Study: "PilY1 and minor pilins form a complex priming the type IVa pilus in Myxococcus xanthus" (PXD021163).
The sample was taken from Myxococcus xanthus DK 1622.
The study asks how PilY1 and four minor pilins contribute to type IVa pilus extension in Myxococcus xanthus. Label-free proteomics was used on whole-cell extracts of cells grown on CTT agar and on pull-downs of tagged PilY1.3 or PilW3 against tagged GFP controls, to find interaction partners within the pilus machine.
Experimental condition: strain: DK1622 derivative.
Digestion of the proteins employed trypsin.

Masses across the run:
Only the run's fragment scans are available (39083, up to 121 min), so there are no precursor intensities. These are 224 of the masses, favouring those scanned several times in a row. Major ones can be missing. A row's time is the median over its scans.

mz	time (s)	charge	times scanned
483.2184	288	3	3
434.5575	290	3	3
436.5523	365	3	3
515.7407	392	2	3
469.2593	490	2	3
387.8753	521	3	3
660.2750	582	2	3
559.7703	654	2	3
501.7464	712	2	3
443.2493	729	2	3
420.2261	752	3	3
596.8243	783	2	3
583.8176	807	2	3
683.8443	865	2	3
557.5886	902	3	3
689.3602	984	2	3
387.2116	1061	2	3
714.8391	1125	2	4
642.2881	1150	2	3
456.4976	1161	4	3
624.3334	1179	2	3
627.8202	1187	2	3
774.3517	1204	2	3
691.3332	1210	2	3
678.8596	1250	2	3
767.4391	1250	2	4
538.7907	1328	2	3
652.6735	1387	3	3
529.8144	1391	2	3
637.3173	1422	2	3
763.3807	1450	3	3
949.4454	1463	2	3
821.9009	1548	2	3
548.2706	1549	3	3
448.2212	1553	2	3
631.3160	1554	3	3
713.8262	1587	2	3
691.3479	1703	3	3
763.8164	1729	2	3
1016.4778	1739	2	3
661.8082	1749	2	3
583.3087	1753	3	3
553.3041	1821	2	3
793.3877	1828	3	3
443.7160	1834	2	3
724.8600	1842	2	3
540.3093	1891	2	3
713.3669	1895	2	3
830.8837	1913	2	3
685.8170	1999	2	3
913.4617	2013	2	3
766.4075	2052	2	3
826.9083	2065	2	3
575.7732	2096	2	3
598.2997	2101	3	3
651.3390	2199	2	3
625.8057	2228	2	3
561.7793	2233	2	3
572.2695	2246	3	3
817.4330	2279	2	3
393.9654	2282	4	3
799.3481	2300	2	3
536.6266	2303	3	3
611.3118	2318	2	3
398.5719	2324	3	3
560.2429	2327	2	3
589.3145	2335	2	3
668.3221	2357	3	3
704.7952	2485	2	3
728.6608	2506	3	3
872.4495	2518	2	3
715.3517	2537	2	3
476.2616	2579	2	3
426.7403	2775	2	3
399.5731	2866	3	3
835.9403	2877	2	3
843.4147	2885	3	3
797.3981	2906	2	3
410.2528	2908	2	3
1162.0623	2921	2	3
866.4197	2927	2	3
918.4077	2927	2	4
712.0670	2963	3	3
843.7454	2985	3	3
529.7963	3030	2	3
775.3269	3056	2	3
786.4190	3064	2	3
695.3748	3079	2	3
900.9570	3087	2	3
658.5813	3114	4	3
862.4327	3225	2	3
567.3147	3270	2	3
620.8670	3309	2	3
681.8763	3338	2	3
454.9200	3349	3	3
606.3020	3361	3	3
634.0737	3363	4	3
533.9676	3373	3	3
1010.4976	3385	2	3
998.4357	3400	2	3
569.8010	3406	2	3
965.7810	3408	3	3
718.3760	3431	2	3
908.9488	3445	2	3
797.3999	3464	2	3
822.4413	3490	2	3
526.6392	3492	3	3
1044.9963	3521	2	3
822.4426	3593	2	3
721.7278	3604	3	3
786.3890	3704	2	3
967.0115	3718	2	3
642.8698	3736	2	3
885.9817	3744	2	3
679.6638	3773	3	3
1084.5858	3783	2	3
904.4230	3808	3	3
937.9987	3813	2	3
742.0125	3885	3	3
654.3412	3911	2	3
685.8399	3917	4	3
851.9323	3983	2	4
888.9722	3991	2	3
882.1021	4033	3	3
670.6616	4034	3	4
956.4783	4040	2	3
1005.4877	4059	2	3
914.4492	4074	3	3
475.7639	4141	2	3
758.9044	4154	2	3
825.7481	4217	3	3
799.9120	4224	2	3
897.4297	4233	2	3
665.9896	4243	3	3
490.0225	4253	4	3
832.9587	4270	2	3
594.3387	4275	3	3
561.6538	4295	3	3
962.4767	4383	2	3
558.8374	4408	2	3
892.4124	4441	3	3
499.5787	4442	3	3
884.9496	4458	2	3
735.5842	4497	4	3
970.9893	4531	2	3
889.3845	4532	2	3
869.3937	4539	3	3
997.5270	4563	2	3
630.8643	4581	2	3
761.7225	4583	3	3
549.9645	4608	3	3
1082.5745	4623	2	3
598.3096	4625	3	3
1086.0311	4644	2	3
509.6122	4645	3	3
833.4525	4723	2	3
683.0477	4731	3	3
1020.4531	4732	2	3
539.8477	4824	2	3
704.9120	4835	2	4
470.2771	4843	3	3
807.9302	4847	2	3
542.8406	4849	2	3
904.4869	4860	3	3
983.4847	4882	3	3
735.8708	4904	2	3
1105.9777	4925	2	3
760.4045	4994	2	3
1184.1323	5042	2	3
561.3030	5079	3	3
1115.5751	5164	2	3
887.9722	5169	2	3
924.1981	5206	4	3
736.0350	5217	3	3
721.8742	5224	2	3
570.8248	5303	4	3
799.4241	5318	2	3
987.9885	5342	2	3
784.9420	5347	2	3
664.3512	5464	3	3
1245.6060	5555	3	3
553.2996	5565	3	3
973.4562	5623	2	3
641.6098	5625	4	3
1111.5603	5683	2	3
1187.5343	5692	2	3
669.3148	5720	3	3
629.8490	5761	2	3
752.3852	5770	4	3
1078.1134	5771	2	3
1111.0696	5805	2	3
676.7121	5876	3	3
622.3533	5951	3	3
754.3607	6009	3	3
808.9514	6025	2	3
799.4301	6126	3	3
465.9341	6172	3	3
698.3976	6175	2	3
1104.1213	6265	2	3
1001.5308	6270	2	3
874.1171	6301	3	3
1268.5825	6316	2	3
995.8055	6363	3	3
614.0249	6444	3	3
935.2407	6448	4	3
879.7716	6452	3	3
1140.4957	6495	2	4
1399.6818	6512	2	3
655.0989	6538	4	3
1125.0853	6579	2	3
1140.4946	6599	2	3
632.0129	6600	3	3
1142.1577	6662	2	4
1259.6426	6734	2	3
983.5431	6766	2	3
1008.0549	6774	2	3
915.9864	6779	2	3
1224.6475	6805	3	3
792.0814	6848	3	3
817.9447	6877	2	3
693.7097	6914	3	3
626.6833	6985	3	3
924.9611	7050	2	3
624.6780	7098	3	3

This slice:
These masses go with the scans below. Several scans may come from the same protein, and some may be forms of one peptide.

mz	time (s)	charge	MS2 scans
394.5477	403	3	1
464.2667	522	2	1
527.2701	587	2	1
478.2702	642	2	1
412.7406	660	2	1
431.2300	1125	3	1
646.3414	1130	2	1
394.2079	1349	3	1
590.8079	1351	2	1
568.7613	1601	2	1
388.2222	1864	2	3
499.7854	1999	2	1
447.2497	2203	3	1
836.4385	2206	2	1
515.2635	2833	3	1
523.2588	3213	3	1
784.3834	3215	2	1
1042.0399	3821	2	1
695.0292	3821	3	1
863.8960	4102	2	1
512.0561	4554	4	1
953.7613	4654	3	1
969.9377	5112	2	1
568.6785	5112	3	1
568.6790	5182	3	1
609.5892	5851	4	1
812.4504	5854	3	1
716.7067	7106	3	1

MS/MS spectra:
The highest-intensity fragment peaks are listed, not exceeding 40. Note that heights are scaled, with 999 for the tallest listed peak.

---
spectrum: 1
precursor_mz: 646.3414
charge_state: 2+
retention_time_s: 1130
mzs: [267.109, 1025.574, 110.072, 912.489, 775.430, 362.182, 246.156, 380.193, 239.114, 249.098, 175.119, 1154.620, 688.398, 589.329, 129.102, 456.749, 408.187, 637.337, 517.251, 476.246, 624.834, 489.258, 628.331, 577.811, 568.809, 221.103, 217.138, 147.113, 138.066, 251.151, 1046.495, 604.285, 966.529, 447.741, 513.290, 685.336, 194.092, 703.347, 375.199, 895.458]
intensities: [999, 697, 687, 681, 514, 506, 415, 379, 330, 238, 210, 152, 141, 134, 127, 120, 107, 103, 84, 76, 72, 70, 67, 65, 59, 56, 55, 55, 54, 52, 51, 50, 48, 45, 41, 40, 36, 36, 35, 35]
Best candidate: HEIHSVLTEAR
Est. probability: 99%
Labelled peaks: 110.07 H immonium | 175.12 y1+ | 239.11 a2+ | 246.16 y2+ | 249.10 b2-H2O+ | 251.15 int(IH) | 267.11 b2+ | 362.18 b3-H2O+ | 375.20 y3+ | 380.19 b3+ | 447.74 y8-H2O++ | 456.75 y8++ | 476.25 y4+ | 489.26 a4+ | 513.29 y9++ | 517.25 b4+ | 568.81 y10-H2O++ | 577.81 y10++ | 589.33 y5+ | 604.29 b5+ | 637.34 p-H2O++ | 685.34 b6-H2O+ | 688.40 y6+ | 703.35 b6+ | 775.43 y7+ | 895.46 y8-NH3+ | 912.49 y8+ | 1025.57 y9+ | 1154.62 y10+

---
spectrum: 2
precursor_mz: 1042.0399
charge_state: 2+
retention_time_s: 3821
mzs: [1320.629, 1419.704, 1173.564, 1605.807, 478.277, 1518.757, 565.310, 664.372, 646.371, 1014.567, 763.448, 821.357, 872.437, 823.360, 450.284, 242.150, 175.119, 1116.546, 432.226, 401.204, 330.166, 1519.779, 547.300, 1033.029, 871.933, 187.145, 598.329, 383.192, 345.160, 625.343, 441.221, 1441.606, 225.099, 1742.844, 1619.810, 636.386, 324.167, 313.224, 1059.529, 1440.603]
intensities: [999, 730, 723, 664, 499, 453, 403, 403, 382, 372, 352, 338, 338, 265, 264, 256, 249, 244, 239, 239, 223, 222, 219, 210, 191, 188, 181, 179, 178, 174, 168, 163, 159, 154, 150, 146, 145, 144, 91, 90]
Best candidate: IGAVHSVVFGGFSAEALHER
Est. probability: 99%
Labelled peaks: 175.12 y1+ | 225.10 int(HS) | 242.15 b3+ | 324.17 int(VHS) | 441.22 y3+ | 450.28 a5+ | 478.28 b5+ | 547.30 b6-H2O+ | 565.31 b6+ | 625.34 y5+ | 636.39 a7+ | 646.37 b7-H2O+ | 664.37 b7+ | 763.45 b8+ | 871.93 y16++ | 872.44 y16++ isotope | 1033.03 p-H2O++ | 1059.53 y9+ | 1116.55 y10+ | 1173.56 y11+ | 1320.63 y12+ | 1419.70 y13+ | 1518.76 y14+ | 1605.81 y15+ | 1742.84 y16+

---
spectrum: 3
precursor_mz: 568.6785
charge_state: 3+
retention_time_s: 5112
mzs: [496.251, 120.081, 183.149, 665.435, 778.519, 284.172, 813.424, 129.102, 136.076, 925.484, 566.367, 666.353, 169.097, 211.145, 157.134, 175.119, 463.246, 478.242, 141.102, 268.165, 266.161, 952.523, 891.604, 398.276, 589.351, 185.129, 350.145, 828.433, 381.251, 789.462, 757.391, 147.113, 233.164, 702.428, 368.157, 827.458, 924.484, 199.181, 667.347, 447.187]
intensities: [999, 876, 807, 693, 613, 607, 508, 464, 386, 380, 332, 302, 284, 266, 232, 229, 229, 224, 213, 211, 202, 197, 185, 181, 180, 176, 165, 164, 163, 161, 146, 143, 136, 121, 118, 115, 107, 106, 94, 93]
Best candidate: KLGVPAVLLFGIPN[+0.9840]HK
Est. probability: 98%
Labelled peaks: 120.08 F immonium | 129.10 y1-H2O+ | 141.10 b3-H2O++ | 147.11 y1+ | 169.10 int(PA) | 183.15 int(IP-CO) | 211.15 int(IP) | 266.16 y2-H2O+ | 268.17 int(VPA) | 284.17 y2+ | 350.15 int(PN[+0.9840]H) | 381.25 b4-NH3+ | 398.28 b4+ | 478.24 y4-H2O+ | 496.25 y4+ | 566.37 b6+ | 665.44 b7+ | 666.35 y6+ | 778.52 b8+ | 813.42 y7+ | 891.60 b9+

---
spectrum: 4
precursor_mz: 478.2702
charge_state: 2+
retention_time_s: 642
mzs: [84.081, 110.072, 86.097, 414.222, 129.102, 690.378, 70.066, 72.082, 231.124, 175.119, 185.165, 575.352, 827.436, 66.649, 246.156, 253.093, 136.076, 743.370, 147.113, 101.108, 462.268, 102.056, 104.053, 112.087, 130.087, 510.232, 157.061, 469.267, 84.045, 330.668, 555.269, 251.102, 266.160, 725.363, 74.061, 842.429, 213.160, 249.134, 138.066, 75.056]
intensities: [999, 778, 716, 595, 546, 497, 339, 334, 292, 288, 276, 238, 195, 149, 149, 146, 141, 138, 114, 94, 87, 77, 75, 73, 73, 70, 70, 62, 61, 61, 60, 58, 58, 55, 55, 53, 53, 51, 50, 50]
Best candidate: KHDLSSLR
Est. probability: 99%
Labelled peaks: 84.08 K-NH3 immonium | 86.10 L/I immonium | 101.11 a1+ | 110.07 H immonium | 112.09 R-NH3 immonium | 175.12 y1+ | 249.13 b2-NH3+ | 253.09 int(HD) | 266.16 b2+ | 414.22 y7++ | 462.27 y4+ | 469.27 p-H2O++ | 575.35 y5+ | 690.38 y6+ | 827.44 y7+

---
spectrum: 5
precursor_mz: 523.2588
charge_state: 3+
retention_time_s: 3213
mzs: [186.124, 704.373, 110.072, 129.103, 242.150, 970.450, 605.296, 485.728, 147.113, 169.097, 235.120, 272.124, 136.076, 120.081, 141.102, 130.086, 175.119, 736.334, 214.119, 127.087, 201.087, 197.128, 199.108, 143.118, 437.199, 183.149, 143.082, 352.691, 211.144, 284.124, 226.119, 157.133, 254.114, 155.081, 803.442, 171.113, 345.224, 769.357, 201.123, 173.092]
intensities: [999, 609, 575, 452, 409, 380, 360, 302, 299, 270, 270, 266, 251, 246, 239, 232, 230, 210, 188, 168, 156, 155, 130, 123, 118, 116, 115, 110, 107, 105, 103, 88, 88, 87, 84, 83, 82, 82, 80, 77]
Best candidate: NVEAALPHMPTMEK
Est. probability: 90%
Labelled peaks: 110.07 H immonium | 129.10 y1-H2O+ | 130.09 y1-NH3+ | 143.08 int(AA) | 147.11 y1+ | 171.11 int(PT-CO) | 173.09 int(EA-CO) | 183.15 int(LP-CO) | 186.12 a2+ | 199.11 int(PT) | 201.09 int(EA) | 211.14 int(LP) | 214.12 b2+ | 235.12 int(PH) | 254.11 int(EAA-H2O) | 272.12 int(EAA) | 437.20 y7++ | 485.73 y8++ | 605.30 y5+ | 736.33 y6+ | 970.45 y8+

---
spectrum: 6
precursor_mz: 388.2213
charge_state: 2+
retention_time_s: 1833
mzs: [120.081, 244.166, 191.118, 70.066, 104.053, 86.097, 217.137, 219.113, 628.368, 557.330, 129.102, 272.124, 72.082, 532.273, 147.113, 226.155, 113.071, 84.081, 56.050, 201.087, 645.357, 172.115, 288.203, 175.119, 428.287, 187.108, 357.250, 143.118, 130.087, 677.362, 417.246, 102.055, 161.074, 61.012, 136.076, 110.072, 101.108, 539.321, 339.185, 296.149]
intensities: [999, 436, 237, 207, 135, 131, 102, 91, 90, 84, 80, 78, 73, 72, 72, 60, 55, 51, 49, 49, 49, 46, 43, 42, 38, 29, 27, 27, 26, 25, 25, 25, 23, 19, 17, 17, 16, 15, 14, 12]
Best candidate: FAEALPK
Est. probability: 99%
Labelled peaks: 70.07 P immonium | 84.08 K-NH3 immonium | 86.10 L/I immonium | 101.11 K immonium | 102.06 E immonium | 120.08 F immonium | 129.10 y1-H2O+ | 130.09 y1-NH3+ | 147.11 y1+ | 191.12 a2+ | 201.09 int(AE) | 219.11 b2+ | 226.16 y2-H2O+ | 244.17 y2+ | 272.12 int(AEA) | 357.25 y3+ | 428.29 y4+ | 532.27 b5+ | 539.32 y5-H2O+ | 557.33 y5+ | 628.37 y6+

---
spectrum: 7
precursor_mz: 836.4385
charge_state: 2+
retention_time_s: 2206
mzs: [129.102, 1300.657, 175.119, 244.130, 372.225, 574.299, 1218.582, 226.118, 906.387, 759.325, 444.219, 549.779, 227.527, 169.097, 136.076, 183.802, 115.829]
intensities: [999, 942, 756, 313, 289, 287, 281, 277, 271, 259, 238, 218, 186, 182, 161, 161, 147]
Best candidate: KDKPAILFEGEPGDR
Est. probability: 90%
Labelled peaks: 169.10 int(PA) | 175.12 y1+ | 226.12 b2-H2O+ | 244.13 b2+ | 372.23 b3+ | 444.22 y4+ | 759.33 y7+ | 906.39 y8+ | 1300.66 y12+

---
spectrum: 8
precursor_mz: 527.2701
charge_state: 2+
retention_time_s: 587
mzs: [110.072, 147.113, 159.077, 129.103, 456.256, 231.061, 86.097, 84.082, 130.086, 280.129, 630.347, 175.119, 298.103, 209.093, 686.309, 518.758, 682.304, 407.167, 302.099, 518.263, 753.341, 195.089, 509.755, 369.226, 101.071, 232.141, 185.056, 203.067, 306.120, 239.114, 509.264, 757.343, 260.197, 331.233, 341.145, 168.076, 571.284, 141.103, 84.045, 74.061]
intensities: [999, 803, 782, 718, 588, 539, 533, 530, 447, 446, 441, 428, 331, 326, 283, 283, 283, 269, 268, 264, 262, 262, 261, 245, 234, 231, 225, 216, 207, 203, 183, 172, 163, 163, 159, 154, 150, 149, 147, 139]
Best candidate: QGHTPSDALK
Est. probability: 90%
Labelled peaks: 74.06 T immonium | 84.05 Q-NH3 immonium | 84.08 K-NH3 immonium | 86.10 L/I immonium | 101.07 a1+ | 110.07 H immonium | 129.10 y1-H2O+ | 130.09 y1-NH3+ | 147.11 y1+ | 168.08 b2-H2O+ | 260.20 y2+ | 306.12 b3-NH3+ | 331.23 y3+ | 407.17 b4-NH3+ | 518.26 p-H2O++ | 518.76 p-NH3++ | 630.35 y6+

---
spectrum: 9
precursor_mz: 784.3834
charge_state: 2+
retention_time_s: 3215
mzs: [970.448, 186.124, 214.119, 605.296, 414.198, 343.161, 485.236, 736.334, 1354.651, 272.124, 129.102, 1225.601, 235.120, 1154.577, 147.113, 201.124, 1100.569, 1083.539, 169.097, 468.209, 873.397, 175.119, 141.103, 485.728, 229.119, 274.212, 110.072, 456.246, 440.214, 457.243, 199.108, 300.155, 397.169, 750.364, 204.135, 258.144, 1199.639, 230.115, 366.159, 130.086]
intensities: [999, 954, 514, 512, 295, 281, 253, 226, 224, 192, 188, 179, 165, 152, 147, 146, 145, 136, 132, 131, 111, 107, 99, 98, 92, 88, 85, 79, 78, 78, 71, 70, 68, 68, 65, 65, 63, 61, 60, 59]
The same neutral mass as scan 5, at another charge and at about the same time. Recurring here: scan 5's b2+, y1+, y5+, y6+, y8+ and y8++.
Best candidate: NVEAALPHMPTMEK
Est. probability: 99%
Labelled peaks: 110.07 H immonium | 129.10 y1-H2O+ | 130.09 y1-NH3+ | 147.11 y1+ | 186.12 a2+ | 199.11 int(PT) | 201.12 int(VE-CO) | 214.12 b2+ | 229.12 int(VE) | 235.12 int(PH) | 258.14 y2-H2O+ | 272.12 int(EAA) | 300.16 int(VEA) | 343.16 b3+ | 366.16 int(PHM) | 397.17 b4-NH3+ | 414.20 b4+ | 457.24 a5+ | 468.21 b5-NH3+ | 485.24 b5+ | 485.73 y8++ | 605.30 y5+ | 736.33 y6+ | 873.40 y7+ | 970.45 y8+ | 1083.54 y9+ | 1154.58 y10+ | 1225.60 y11+ | 1354.65 y12+

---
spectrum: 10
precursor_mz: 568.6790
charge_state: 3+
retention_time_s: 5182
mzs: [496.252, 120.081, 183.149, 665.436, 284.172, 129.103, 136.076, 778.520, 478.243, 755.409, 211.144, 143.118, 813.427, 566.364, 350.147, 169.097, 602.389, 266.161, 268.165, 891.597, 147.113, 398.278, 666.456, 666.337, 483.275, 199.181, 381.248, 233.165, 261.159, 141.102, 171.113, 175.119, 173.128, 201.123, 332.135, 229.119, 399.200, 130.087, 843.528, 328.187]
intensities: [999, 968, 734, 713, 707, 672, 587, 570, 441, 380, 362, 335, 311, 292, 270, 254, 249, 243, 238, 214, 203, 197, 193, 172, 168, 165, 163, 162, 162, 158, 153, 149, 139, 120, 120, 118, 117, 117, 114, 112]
The same precursor as scan 3. Shared peaks include that scan's b6+, b7+, b8+, b9+, y1+, y2+, y4+ and y7+.
Best candidate: KLGVPAVLLFGIPN[+0.9840]HK
Est. probability: 99%
Labelled peaks: 120.08 F immonium | 129.10 y1-H2O+ | 130.09 y1-NH3+ | 141.10 b3-H2O++ | 143.12 int(LG-CO) | 147.11 y1+ | 169.10 int(PA) | 171.11 int(LG) | 183.15 int(IP-CO) | 211.14 int(IP) | 233.17 int(LF-CO) | 261.16 int(LF) | 266.16 y2-H2O+ | 268.17 int(VPA) | 284.17 y2+ | 350.15 int(PN[+0.9840]H) | 381.25 b4-NH3+ | 398.28 b4+ | 399.20 y3+ | 478.24 y4-H2O+ | 496.25 y4+ | 566.36 b6+ | 665.44 b7+ | 778.52 b8+ | 813.43 y7+ | 891.60 b9+

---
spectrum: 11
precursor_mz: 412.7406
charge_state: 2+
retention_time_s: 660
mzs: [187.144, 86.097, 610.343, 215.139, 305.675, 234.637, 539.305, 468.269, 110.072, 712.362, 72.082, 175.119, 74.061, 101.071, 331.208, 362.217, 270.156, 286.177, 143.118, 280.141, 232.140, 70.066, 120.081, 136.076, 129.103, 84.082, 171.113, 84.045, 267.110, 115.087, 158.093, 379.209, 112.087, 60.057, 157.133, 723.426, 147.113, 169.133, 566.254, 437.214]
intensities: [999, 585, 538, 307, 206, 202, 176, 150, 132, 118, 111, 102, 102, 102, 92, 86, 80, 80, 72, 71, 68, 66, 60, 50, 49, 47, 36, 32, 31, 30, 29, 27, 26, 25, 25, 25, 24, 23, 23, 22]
Best candidate: TLAAHVGR
Est. probability: 99%
Labelled peaks: 72.08 V immonium | 74.06 a1+ | 86.10 L/I immonium | 110.07 H immonium | 112.09 R-NH3 immonium | 158.09 y1-NH3+ | 175.12 y1+ | 187.14 a2+ | 215.14 b2+ | 232.14 y2+ | 234.64 y4++ | 270.16 y5++ | 280.14 int(AAH) | 286.18 b3+ | 305.68 y6++ | 331.21 y3+ | 362.22 y7++ | 379.21 int(AAHV) | 468.27 y4+ | 539.31 y5+ | 610.34 y6+ | 723.43 y7+

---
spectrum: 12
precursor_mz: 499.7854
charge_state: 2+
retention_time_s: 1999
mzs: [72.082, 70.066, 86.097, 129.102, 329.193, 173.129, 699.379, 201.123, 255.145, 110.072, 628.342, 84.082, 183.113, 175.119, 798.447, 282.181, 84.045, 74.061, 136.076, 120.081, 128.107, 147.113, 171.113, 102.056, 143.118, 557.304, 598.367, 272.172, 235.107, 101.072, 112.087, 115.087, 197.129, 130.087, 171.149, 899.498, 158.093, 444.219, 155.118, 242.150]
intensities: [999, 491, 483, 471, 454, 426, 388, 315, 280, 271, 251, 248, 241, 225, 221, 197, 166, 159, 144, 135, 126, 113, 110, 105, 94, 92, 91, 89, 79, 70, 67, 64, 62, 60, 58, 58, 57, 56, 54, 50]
Best candidate: SLDLQIGPR
Est. probability: 60%
Labelled peaks: 70.07 P immonium | 84.05 Q-NH3 immonium | 86.10 L/I immonium | 101.07 Q immonium | 112.09 R-NH3 immonium | 143.12 int(IG-CO) | 158.09 y1-NH3+ | 171.11 int(IG) | 173.13 a2+ | 175.12 y1+ | 183.11 b2-H2O+ | 201.12 b2+ | 242.15 int(LQ) | 255.15 y2-NH3+ | 272.17 y2+ | 329.19 y3+ | 798.45 y7+

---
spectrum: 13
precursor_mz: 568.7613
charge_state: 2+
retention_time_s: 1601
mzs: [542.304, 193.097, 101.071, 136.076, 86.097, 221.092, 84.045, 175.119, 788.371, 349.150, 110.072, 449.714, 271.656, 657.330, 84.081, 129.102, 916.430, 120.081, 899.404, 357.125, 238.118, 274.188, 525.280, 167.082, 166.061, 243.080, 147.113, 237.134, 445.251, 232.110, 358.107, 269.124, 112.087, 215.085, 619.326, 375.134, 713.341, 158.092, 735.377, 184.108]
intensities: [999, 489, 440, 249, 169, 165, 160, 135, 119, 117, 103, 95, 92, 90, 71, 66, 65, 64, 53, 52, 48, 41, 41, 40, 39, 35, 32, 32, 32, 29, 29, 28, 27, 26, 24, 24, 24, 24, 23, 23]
Best candidate: GYQMDPGNVR
Est. probability: 99%
Labelled peaks: 84.05 Q-NH3 immonium | 101.07 Q immonium | 112.09 R-NH3 immonium | 136.08 Y immonium | 158.09 y1-NH3+ | 175.12 y1+ | 193.10 a2+ | 221.09 b2+ | 269.12 int(PGN) | 271.66 y5++ | 274.19 y2+ | 349.15 b3+ | 375.13 int(QMD) | 445.25 y4+ | 449.71 y8-H2O++ | 525.28 y5-NH3+ | 542.30 y5+ | 657.33 y6+ | 788.37 y7+ | 899.40 y8-NH3+ | 916.43 y8+

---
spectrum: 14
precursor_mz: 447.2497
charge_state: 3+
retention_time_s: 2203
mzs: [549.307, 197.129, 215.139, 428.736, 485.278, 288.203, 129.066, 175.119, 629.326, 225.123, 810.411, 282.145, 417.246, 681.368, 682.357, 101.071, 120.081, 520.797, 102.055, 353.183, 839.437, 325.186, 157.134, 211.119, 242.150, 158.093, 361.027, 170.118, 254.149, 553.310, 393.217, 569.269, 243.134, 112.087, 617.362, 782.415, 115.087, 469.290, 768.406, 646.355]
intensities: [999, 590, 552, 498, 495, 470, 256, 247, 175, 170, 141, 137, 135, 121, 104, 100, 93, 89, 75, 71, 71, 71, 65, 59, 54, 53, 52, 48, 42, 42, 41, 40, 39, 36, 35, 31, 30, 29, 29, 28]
Best candidate: EIGAIARPDEIR
Est. probability: 99%
Labelled peaks: 101.07 int(GA-CO) | 102.06 a1+ | 112.09 R-NH3 immonium | 129.07 int(GA) | 158.09 y1-NH3+ | 175.12 y1+ | 215.14 a2+ | 225.12 b2-H2O+ | 242.15 int(IGA) | 243.13 b2+ | 282.15 b3-H2O+ | 288.20 y2+ | 353.18 b4-H2O+ | 393.22 y6++ | 417.25 y3+ | 428.74 y7++ | 485.28 y8++ | 520.80 y9++ | 549.31 y10++ | 629.33 y5+ | 768.41 y6-NH3+ | 839.44 y7-NH3+

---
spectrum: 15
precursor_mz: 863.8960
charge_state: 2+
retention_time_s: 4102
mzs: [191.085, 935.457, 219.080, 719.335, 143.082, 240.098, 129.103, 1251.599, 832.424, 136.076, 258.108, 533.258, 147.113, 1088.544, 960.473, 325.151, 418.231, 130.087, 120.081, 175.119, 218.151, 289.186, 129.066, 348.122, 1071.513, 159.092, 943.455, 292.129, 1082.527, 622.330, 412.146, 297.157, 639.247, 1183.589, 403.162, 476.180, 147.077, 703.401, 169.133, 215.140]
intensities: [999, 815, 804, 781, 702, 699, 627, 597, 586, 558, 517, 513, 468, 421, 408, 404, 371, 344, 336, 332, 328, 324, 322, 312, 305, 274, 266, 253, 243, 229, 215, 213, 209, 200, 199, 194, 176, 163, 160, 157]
Best candidate: SMEQYQQLWDEAAK
Est. probability: 90%
Labelled peaks: 129.10 y1-H2O+ | 130.09 y1-NH3+ | 136.08 Y immonium | 143.08 int(AA) | 147.11 y1+ | 159.09 W immonium | 191.09 a2+ | 218.15 y2+ | 219.08 b2+ | 240.10 int(EQ-H2O) | 258.11 int(EQ) | 289.19 y3+ | 292.13 int(QY) | 348.12 b3+ | 418.23 y4+ | 476.18 b4+ | 533.26 y5+ | 639.25 b5+ | 719.34 y6+ | 832.42 y7+ | 943.46 y8-NH3+ | 960.47 y8+ | 1071.51 y9-NH3+ | 1088.54 y9+ | 1251.60 y10+

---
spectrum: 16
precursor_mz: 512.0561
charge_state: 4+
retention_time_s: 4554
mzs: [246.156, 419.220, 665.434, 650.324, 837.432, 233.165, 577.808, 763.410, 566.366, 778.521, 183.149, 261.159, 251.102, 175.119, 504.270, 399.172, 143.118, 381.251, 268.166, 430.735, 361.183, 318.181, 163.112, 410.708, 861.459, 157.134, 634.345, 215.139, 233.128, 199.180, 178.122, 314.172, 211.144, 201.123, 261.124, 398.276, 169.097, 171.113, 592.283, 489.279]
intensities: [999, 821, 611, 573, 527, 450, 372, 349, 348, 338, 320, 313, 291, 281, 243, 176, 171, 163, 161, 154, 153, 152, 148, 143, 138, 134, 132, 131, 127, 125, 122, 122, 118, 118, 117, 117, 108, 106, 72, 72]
Compared with scan 10, this peptide measures about 341.18 Da heavier. Recurring here: scan 10's b4+, b6+, b7+ and b8+. Shifted by that mass: that scan's y4+ to 837.43 (y7+ here).
Best candidate: KLGVPAVLLFGIPNHKDAR
Est. probability: 99%
Labelled peaks: 143.12 int(LG-CO) | 169.10 int(PA) | 171.11 int(LG) | 175.12 y1+ | 183.15 int(IP-CO) | 211.14 int(IP) | 233.17 int(LF-CO) | 246.16 y2+ | 261.16 int(LF) | 268.17 int(VPA) | 318.18 int(LFG) | 361.18 y3+ | 381.25 b4-NH3+ | 398.28 b4+ | 410.71 y7-NH3++ | 419.22 y7++ | 489.28 y4+ | 504.27 y9++ | 566.37 b6+ | 577.81 y10++ | 592.28 int(PNHKD) | 634.35 y11++ | 665.43 b7+ | 778.52 b8+ | 837.43 y7+

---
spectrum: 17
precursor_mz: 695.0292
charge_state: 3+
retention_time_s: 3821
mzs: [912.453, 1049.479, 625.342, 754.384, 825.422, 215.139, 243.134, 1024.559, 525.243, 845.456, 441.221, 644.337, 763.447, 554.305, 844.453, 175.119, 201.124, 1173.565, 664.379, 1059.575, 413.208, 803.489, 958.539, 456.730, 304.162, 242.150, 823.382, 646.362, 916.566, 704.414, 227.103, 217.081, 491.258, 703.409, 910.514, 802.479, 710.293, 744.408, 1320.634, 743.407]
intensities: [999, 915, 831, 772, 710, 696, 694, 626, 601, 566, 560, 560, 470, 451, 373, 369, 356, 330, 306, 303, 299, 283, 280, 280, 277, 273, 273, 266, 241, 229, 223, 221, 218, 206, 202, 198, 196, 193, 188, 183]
The same neutral mass as scan 2, at another charge and at about the same time. Shared peaks include scan 2's b3+, b7+, b8+, y1+, y3+, y5+, y11+ and y12+.
Best candidate: IGAVHSVVFGGFSAEALHER
Est. probability: 99%
Labelled peaks: 175.12 y1+ | 242.15 b3+ | 304.16 y2+ | 441.22 y3+ | 456.73 y8++ | 554.31 y4+ | 625.34 y5+ | 646.36 b7-H2O+ | 664.38 b7+ | 754.38 y6+ | 763.45 b8+ | 825.42 y7+ | 910.51 b9+ | 912.45 y8+ | 1024.56 b11+ | 1173.57 y11+ | 1320.63 y12+

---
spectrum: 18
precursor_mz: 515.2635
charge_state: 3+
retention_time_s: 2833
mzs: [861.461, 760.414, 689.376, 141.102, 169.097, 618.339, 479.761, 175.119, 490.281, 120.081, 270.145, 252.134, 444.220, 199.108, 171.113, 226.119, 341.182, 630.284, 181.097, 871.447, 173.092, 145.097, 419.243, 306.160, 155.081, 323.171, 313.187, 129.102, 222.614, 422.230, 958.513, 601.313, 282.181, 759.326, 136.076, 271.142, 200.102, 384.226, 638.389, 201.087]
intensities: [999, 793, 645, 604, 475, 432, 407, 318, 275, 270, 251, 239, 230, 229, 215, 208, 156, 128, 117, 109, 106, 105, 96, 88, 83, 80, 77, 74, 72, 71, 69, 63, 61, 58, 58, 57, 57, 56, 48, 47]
Relative to scan 7, this peptide measures about 128.09 Da lighter. Shared peaks include scan 7's y1+, y4+ and y7+.
Best candidate: DKPAILFEGEPGDR
Est. probability: 90%
Labelled peaks: 120.08 F immonium | 175.12 y1+ | 222.61 y4++ | 226.12 b2-H2O+ | 313.19 a3+ | 323.17 b3-H2O+ | 341.18 b3+ | 384.23 b7-H2O++ | 444.22 y4+ | 630.28 y6+ | 638.39 b6+ | 759.33 y7+

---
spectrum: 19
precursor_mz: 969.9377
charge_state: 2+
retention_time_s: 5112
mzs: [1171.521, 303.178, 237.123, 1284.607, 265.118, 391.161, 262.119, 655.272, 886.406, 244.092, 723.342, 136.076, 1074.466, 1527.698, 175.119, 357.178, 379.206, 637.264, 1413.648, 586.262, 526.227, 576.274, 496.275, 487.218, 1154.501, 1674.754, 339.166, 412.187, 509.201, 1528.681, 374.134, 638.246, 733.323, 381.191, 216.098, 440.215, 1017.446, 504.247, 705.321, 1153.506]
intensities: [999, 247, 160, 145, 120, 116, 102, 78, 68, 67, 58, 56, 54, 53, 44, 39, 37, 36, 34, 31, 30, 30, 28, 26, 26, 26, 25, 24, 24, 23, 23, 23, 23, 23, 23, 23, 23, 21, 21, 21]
Best candidate: TYFNELPGMYFTGDGAR
Est. probability: 99%
Labelled peaks: 136.08 Y immonium | 175.12 y1+ | 216.10 int(NE-CO) | 237.12 a2+ | 244.09 int(NE) | 262.12 int(FN) | 265.12 b2+ | 303.18 y3+ | 339.17 int(NEL-H2O) | 357.18 int(NEL) | 391.16 int(FNE) | 412.19 b3+ | 504.25 int(FNEL) | 509.20 b4-NH3+ | 526.23 b4+ | 576.27 y6+ | 586.26 y11++ | 637.26 b5-H2O+ | 638.25 b5-NH3+ | 655.27 b5+ | 723.34 y7+ | 886.41 y8+ | 1017.45 y9+ | 1074.47 y10+ | 1153.51 y11-H2O+ | 1154.50 y11-NH3+ | 1171.52 y11+ | 1284.61 y12+ | 1413.65 y13+ | 1527.70 y14+ | 1674.75 y15+

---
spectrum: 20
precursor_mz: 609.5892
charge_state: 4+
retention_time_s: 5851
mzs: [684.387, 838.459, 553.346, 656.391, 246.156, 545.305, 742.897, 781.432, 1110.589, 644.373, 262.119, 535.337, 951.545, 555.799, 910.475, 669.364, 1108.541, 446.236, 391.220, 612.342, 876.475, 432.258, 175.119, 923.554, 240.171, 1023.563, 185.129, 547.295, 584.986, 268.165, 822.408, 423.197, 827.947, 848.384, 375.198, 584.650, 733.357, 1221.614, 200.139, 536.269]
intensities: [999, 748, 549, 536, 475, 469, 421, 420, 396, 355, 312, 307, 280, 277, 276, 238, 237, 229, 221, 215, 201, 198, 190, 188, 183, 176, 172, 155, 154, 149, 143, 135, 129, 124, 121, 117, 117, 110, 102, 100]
Best candidate: RPIVSMPGIFNLSLEHVVAEAR
Est. probability: 99%
Labelled peaks: 175.12 y1+ | 246.16 y2+ | 262.12 int(FN) | 268.17 int(PGI) | 375.20 y3+ | 391.22 b7++ | 446.24 y4+ | 535.34 b5-H2O+ | 545.31 y5+ | 553.35 b5+ | 555.80 y10++ | 584.65 y16+++ | 584.99 y16+++ isotope | 612.34 y11++ | 644.37 y6+ | 656.39 a6+ | 669.36 y12++ | 684.39 b6+ | 742.90 y13++ | 827.95 b15++ | 838.46 b8+ | 876.48 y16++ | 910.48 y8+ | 923.55 a9+ | 951.55 b9+ | 1023.56 y9+ | 1110.59 y10+

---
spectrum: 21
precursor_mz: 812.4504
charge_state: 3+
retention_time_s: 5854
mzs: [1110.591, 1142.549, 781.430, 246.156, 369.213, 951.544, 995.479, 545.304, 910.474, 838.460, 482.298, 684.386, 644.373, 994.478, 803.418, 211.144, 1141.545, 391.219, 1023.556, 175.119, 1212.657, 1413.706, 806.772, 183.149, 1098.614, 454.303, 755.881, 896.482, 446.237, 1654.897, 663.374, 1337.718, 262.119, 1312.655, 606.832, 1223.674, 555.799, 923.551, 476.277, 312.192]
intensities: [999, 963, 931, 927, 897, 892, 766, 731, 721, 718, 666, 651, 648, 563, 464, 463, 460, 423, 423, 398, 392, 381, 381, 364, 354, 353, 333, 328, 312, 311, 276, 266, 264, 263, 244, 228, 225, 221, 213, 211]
The same neutral mass as scan 20, in a different charge state and at about the same time. Shared peaks include scan 20's y2+, y4+, y5+, y6+, y8+, y9+, y10+ and y10++.
Best candidate: RPIVSMPGIFNLSLEHVVAEAR
Est. probability: 99%
Labelled peaks: 175.12 y1+ | 183.15 int(PI-CO) | 211.14 int(PI) | 246.16 y2+ | 262.12 int(FN) | 391.22 b7++ | 446.24 y4+ | 476.28 b9++ | 545.30 y5+ | 555.80 y10++ | 606.83 b11++ | 644.37 y6+ | 663.37 b12++ | 684.39 b6+ | 806.77 p-NH3+++ | 838.46 b8+ | 896.48 b16++ | 910.47 y8+ | 923.55 a9+ | 951.54 b9+ | 1023.56 y9+ | 1098.61 b10+ | 1110.59 y10+ | 1212.66 b11+ | 1223.67 y11+ | 1337.72 y12+ | 1654.90 b15+

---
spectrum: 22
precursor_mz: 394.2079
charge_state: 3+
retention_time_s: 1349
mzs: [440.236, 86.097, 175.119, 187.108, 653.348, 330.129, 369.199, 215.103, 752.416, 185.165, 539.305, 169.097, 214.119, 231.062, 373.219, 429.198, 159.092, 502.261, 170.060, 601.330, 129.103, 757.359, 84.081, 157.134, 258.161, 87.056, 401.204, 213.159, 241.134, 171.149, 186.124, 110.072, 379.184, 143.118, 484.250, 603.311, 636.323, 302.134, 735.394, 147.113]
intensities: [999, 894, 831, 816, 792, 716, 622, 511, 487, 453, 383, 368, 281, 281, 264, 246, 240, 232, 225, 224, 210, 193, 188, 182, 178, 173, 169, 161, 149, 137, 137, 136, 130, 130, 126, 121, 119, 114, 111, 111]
Best candidate: VDDVVNVAGHR
Est. probability: 99%
Labelled peaks: 87.06 N immonium | 110.07 H immonium | 175.12 y1+ | 186.12 int(VN-CO) | 187.11 a2+ | 214.12 int(VN) | 215.10 b2+ | 231.06 int(DD) | 302.13 a3+ | 330.13 b3+ | 369.20 y3+ | 401.20 a4+ | 429.20 b4+ | 440.24 y4+ | 539.31 y5+ | 636.32 y6-NH3+ | 653.35 y6+ | 735.39 y7-NH3+ | 752.42 y7+

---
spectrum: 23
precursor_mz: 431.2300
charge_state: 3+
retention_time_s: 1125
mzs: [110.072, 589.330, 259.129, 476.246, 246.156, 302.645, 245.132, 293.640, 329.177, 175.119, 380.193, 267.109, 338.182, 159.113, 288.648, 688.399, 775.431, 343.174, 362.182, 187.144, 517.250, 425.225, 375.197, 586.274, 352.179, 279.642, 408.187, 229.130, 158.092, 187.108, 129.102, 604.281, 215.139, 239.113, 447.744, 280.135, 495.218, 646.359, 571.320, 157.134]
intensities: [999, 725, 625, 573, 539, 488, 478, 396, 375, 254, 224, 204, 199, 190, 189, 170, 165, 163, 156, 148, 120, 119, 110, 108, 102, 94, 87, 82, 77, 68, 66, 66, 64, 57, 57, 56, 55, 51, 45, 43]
Same neutral mass as scan 1, at another charge and at about the same time. The peaks in common include scan 1's b5+, y1+, y2+, y3+, y4+, y5+, y6+ and y7+.
Best candidate: HEIHSVLTEAR
Est. probability: 99%
Labelled peaks: 110.07 H immonium | 158.09 y1-NH3+ | 159.11 int(SV-CO) | 175.12 y1+ | 187.11 int(SV) | 187.14 int(LT-CO) | 215.14 int(LT) | 229.13 y2-NH3+ | 239.11 a2+ | 246.16 y2+ | 259.13 b4++ | 267.11 b2+ | 293.64 b5-H2O++ | 302.65 b5++ | 338.18 int(IHS) | 343.17 b6-H2O++ | 352.18 b6++ | 362.18 b3-H2O+ | 375.20 y3+ | 380.19 b3+ | 425.23 p-H2O+++ | 447.74 y8-H2O++ | 476.25 y4+ | 517.25 b4+ | 571.32 y5-H2O+ | 586.27 b5-H2O+ | 589.33 y5+ | 604.28 b5+ | 688.40 y6+ | 775.43 y7+

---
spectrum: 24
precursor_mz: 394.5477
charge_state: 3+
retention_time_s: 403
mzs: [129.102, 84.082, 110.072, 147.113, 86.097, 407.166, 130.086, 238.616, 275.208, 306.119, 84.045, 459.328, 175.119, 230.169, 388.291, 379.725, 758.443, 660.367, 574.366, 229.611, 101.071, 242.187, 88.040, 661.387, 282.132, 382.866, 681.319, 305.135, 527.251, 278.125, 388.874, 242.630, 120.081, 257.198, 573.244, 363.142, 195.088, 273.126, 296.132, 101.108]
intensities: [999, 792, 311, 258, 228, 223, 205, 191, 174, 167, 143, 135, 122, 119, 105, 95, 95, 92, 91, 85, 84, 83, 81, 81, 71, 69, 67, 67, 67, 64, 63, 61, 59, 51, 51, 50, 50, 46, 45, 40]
Compared with scan 8, this peptide measures about 128.10 Da heavier. Recurring here: scan 8's y1+. Shifted by that mass: scan 8's y2+ to 388.29 (y3+ here), y3+ to 459.33 (y4+ here), y6+ to 758.44 (y7+ here).
Best candidate: QGHTPSDALKK
Est. probability: 99%
Labelled peaks: 84.05 Q-NH3 immonium | 84.08 K-NH3 immonium | 86.10 L/I immonium | 88.04 D immonium | 101.07 a1+ | 101.11 K immonium | 110.07 H immonium | 129.10 y1-H2O+ | 130.09 y1-NH3+ | 147.11 y1+ | 195.09 int(GH) | 230.17 y4++ | 242.19 int(LK) | 257.20 y2-H2O+ | 275.21 y2+ | 296.13 b6-NH3++ | 305.14 b3-H2O+ | 306.12 b3-NH3+ | 379.73 y7++ | 388.29 y3+ | 388.87 p-NH3+++ | 407.17 b4-NH3+ | 459.33 y4+ | 661.39 y6+ | 758.44 y7+

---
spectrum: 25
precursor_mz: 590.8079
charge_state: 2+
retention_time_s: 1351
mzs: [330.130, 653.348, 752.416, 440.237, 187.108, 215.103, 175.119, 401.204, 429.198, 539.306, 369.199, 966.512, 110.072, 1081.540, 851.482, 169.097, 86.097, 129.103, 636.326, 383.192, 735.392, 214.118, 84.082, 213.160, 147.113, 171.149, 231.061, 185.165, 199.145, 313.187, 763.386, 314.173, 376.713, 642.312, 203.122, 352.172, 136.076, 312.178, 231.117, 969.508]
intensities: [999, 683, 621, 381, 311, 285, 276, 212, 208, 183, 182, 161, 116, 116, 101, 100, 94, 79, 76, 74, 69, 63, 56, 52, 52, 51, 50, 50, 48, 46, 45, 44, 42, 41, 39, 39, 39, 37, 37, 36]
Same neutral mass as scan 22, in a different charge state and at about the same time. Recurring here: scan 22's b3+, b4+, y1+, y3+, y4+, y5+, y6+ and y7+.
Best candidate: VDDVVNVAGHR
Est. probability: 99%
Labelled peaks: 110.07 H immonium | 171.15 int(VV-CO) | 175.12 y1+ | 187.11 a2+ | 199.15 int(VV) | 214.12 int(VN) | 215.10 b2+ | 231.06 int(DD) | 312.18 y2+ | 313.19 int(VVN) | 314.17 int(DVV) | 330.13 b3+ | 352.17 y3-NH3+ | 369.20 y3+ | 376.71 y7++ | 401.20 a4+ | 429.20 b4+ | 440.24 y4+ | 539.31 y5+ | 636.33 y6-NH3+ | 642.31 b6+ | 653.35 y6+ | 735.39 y7-NH3+ | 752.42 y7+ | 851.48 y8+ | 966.51 y9+ | 1081.54 y10+

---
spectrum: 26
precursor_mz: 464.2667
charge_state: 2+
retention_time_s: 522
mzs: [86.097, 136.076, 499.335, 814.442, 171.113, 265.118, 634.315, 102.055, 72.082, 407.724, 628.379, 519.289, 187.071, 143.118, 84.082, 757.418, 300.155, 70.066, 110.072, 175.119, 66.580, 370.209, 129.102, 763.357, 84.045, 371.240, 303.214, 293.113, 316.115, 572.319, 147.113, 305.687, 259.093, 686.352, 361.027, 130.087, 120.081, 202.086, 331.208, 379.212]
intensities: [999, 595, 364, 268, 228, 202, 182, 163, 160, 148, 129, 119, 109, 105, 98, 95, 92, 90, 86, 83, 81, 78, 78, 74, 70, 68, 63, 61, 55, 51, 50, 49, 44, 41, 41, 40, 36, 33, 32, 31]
Best candidate: LGEEPVRK
Est. probability: 99%
Labelled peaks: 70.07 P immonium | 72.08 V immonium | 84.05 E-H2O immonium | 84.08 K-NH3 immonium | 86.10 L/I immonium | 102.06 E immonium | 129.10 y1-H2O+ | 130.09 y1-NH3+ | 143.12 a2+ | 147.11 y1+ | 171.11 b2+ | 187.07 int(GE) | 259.09 int(EE) | 300.16 b3+ | 303.21 y2+ | 305.69 y5-H2O++ | 316.12 int(GEE) | 370.21 y6-H2O++ | 379.21 y6++ | 407.72 y7++ | 499.34 y4+ | 628.38 y5+ | 757.42 y6+ | 814.44 y7+
Apparently also in the isolation window: YEDSTGVR (2+), giving 175.12 y1+ | 293.11 b2+ | 331.21 y3+ | 519.29 y5+ | 634.32 y6+ | 763.36 y7+

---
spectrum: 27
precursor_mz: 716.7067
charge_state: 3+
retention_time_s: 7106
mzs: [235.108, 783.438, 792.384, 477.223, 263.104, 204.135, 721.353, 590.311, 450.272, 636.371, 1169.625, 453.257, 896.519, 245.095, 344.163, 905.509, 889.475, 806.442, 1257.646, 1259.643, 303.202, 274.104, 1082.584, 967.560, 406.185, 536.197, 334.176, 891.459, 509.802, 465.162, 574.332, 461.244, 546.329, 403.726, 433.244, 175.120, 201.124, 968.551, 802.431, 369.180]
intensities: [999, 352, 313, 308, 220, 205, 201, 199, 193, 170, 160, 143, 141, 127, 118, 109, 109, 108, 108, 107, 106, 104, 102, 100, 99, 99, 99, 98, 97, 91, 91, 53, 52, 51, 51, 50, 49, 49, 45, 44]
Best candidate: VGIYLPM[+15.9949]VPEAAVAMLAC[+57.0215]AR
Est. probability: 99%
Labelled peaks: 175.12 y1+ | 334.18 int(GIY) | 344.16 int(PM[+15.9949]V) | 406.19 y3+ | 433.24 b4+ | 477.22 y4+ | 546.33 b5+ | 590.31 y5+ | 721.35 y6+ | 792.38 y7+ | 889.48 b8+ | 891.46 y8+ | 1257.65 b12+ | 1259.64 y12+
Apparently also in the isolation window: DFSDALFSVFVGK (2+), giving 204.14 y2+ | 263.10 b2+ | 303.20 y3+ | 450.27 y4+ | 465.16 b4+ | 536.20 b5+ | 636.37 y6+ | 783.44 y7+ | 896.52 y8+ | 967.56 y9+ | 1082.58 y10+ | 1169.63 y11+

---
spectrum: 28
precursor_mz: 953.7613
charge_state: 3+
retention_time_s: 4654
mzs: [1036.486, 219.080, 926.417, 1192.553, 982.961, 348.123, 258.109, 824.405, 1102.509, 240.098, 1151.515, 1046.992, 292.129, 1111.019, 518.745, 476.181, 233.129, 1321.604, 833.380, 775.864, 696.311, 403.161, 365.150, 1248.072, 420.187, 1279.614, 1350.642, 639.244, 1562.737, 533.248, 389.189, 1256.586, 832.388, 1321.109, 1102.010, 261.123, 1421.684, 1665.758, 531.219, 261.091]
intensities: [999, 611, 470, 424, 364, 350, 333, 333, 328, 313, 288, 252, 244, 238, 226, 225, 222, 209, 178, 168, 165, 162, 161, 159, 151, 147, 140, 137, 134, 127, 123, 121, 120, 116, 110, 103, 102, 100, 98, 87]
Relative to scan 15, the neutral mass is about 1132.48 Da heavier. Shared peaks include scan 15's b2+, b3+, b4+ and b5+. Moved by the same mass: that scan's y1+ to 1279.61 (y10+ here), y2+ to 1350.64 (y11+ here), y3+ to 1421.68 (y12+ here), y5+ to 1665.76 (y14+ here).
Best candidate: SMEQYQQLWDEAAKDPDKYWGDR
Est. probability: 99%
Labelled peaks: 219.08 b2+ | 240.10 int(EQ-H2O) | 258.11 int(EQ) | 261.09 int(ME) | 292.13 int(QY) | 348.12 b3+ | 420.19 int(QYQ) | 476.18 b4+ | 518.75 y8++ | 533.25 y4+ | 639.24 b5+ | 696.31 y5+ | 775.86 y13++ | 824.41 y6+ | 833.38 y14++ | 926.42 y15++ | 982.96 y16++ | 1036.49 y8+ | 1046.99 y17++ | 1102.01 y18-H2O++ | 1102.51 y18-NH3++ | 1111.02 y18++ | 1151.52 y9+ | 1192.55 y19++ | 1256.59 y20++ | 1279.61 y10+ | 1321.11 y21++ | 1321.60 y21++ isotope | 1350.64 y11+ | 1421.68 y12+ | 1665.76 y14+

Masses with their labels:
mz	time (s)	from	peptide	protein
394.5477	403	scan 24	QGHTPSDALKK	acsA
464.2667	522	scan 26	LGEEPVRK	acsA
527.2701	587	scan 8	QGHTPSDALK	acsA
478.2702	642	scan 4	KHDLSSLR	acsA
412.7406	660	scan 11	TLAAHVGR	acsA
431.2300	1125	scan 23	HEIHSVLTEAR	acsA
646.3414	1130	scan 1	HEIHSVLTEAR	acsA
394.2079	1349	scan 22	VDDVVNVAGHR	acsA
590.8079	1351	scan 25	VDDVVNVAGHR	acsA
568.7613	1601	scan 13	GYQMDPGNVR	hemB
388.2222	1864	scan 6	FAEALPK	acsA
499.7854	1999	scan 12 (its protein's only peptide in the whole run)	SLDLQIGPR (uncertain)	DUF1993 domain-containing protein (A0A7Y4IEK0), if the peptide is right (rests on one peptide)
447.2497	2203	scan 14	EIGAIARPDEIR	acsA
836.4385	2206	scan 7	KDKPAILFEGEPGDR	acsA
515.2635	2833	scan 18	DKPAILFEGEPGDR	acsA
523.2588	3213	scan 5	NVEAALPHMPTMEK	acsA
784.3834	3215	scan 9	NVEAALPHMPTMEK	acsA
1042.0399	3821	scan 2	IGAVHSVVFGGFSAEALHER	acsA
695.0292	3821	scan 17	IGAVHSVVFGGFSAEALHER	acsA
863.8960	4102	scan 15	SMEQYQQLWDEAAK	acsA
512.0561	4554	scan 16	KLGVPAVLLFGIPNHKDAR	hemB
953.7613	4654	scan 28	SMEQYQQLWDEAAKDPDKYWGDR	acsA
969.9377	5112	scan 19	TYFNELPGMYFTGDGAR	acsA
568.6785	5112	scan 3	KLGVPAVLLFGIPN[+0.9840]HK	hemB
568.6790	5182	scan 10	KLGVPAVLLFGIPN[+0.9840]HK	hemB
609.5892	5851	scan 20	RPIVSMPGIFNLSLEHVVAEAR	hemB
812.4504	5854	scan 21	RPIVSMPGIFNLSLEHVVAEAR	hemB
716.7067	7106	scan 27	VGIYLPM[+15.9949]VPEAAVAMLAC[+57.0215]AR	acsA

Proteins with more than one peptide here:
- Scans 1, 2, 4, 5, 6, 7, 8, 9, 11, 14, 15, 17, 18, 19, 22, 23, 24, 25, 26, 27 and 28: 17 peptides of Acetyl-coenzyme A synthetase (acsA, Q1D984). These scans cover residues 13-23, 39-61, 106-120, 150-189, 216-229, 380-394, 500-516, 529-539 and 580-617 of its 658 residues.
- Scans 3, 10, 13, 16, 20 and 21: 4 peptides of Delta-aminolevulinic acid dehydratase (hemB, Q1D4Z5). These scans cover residues 58-79, 83-101 and 232-241 of its 335 residues.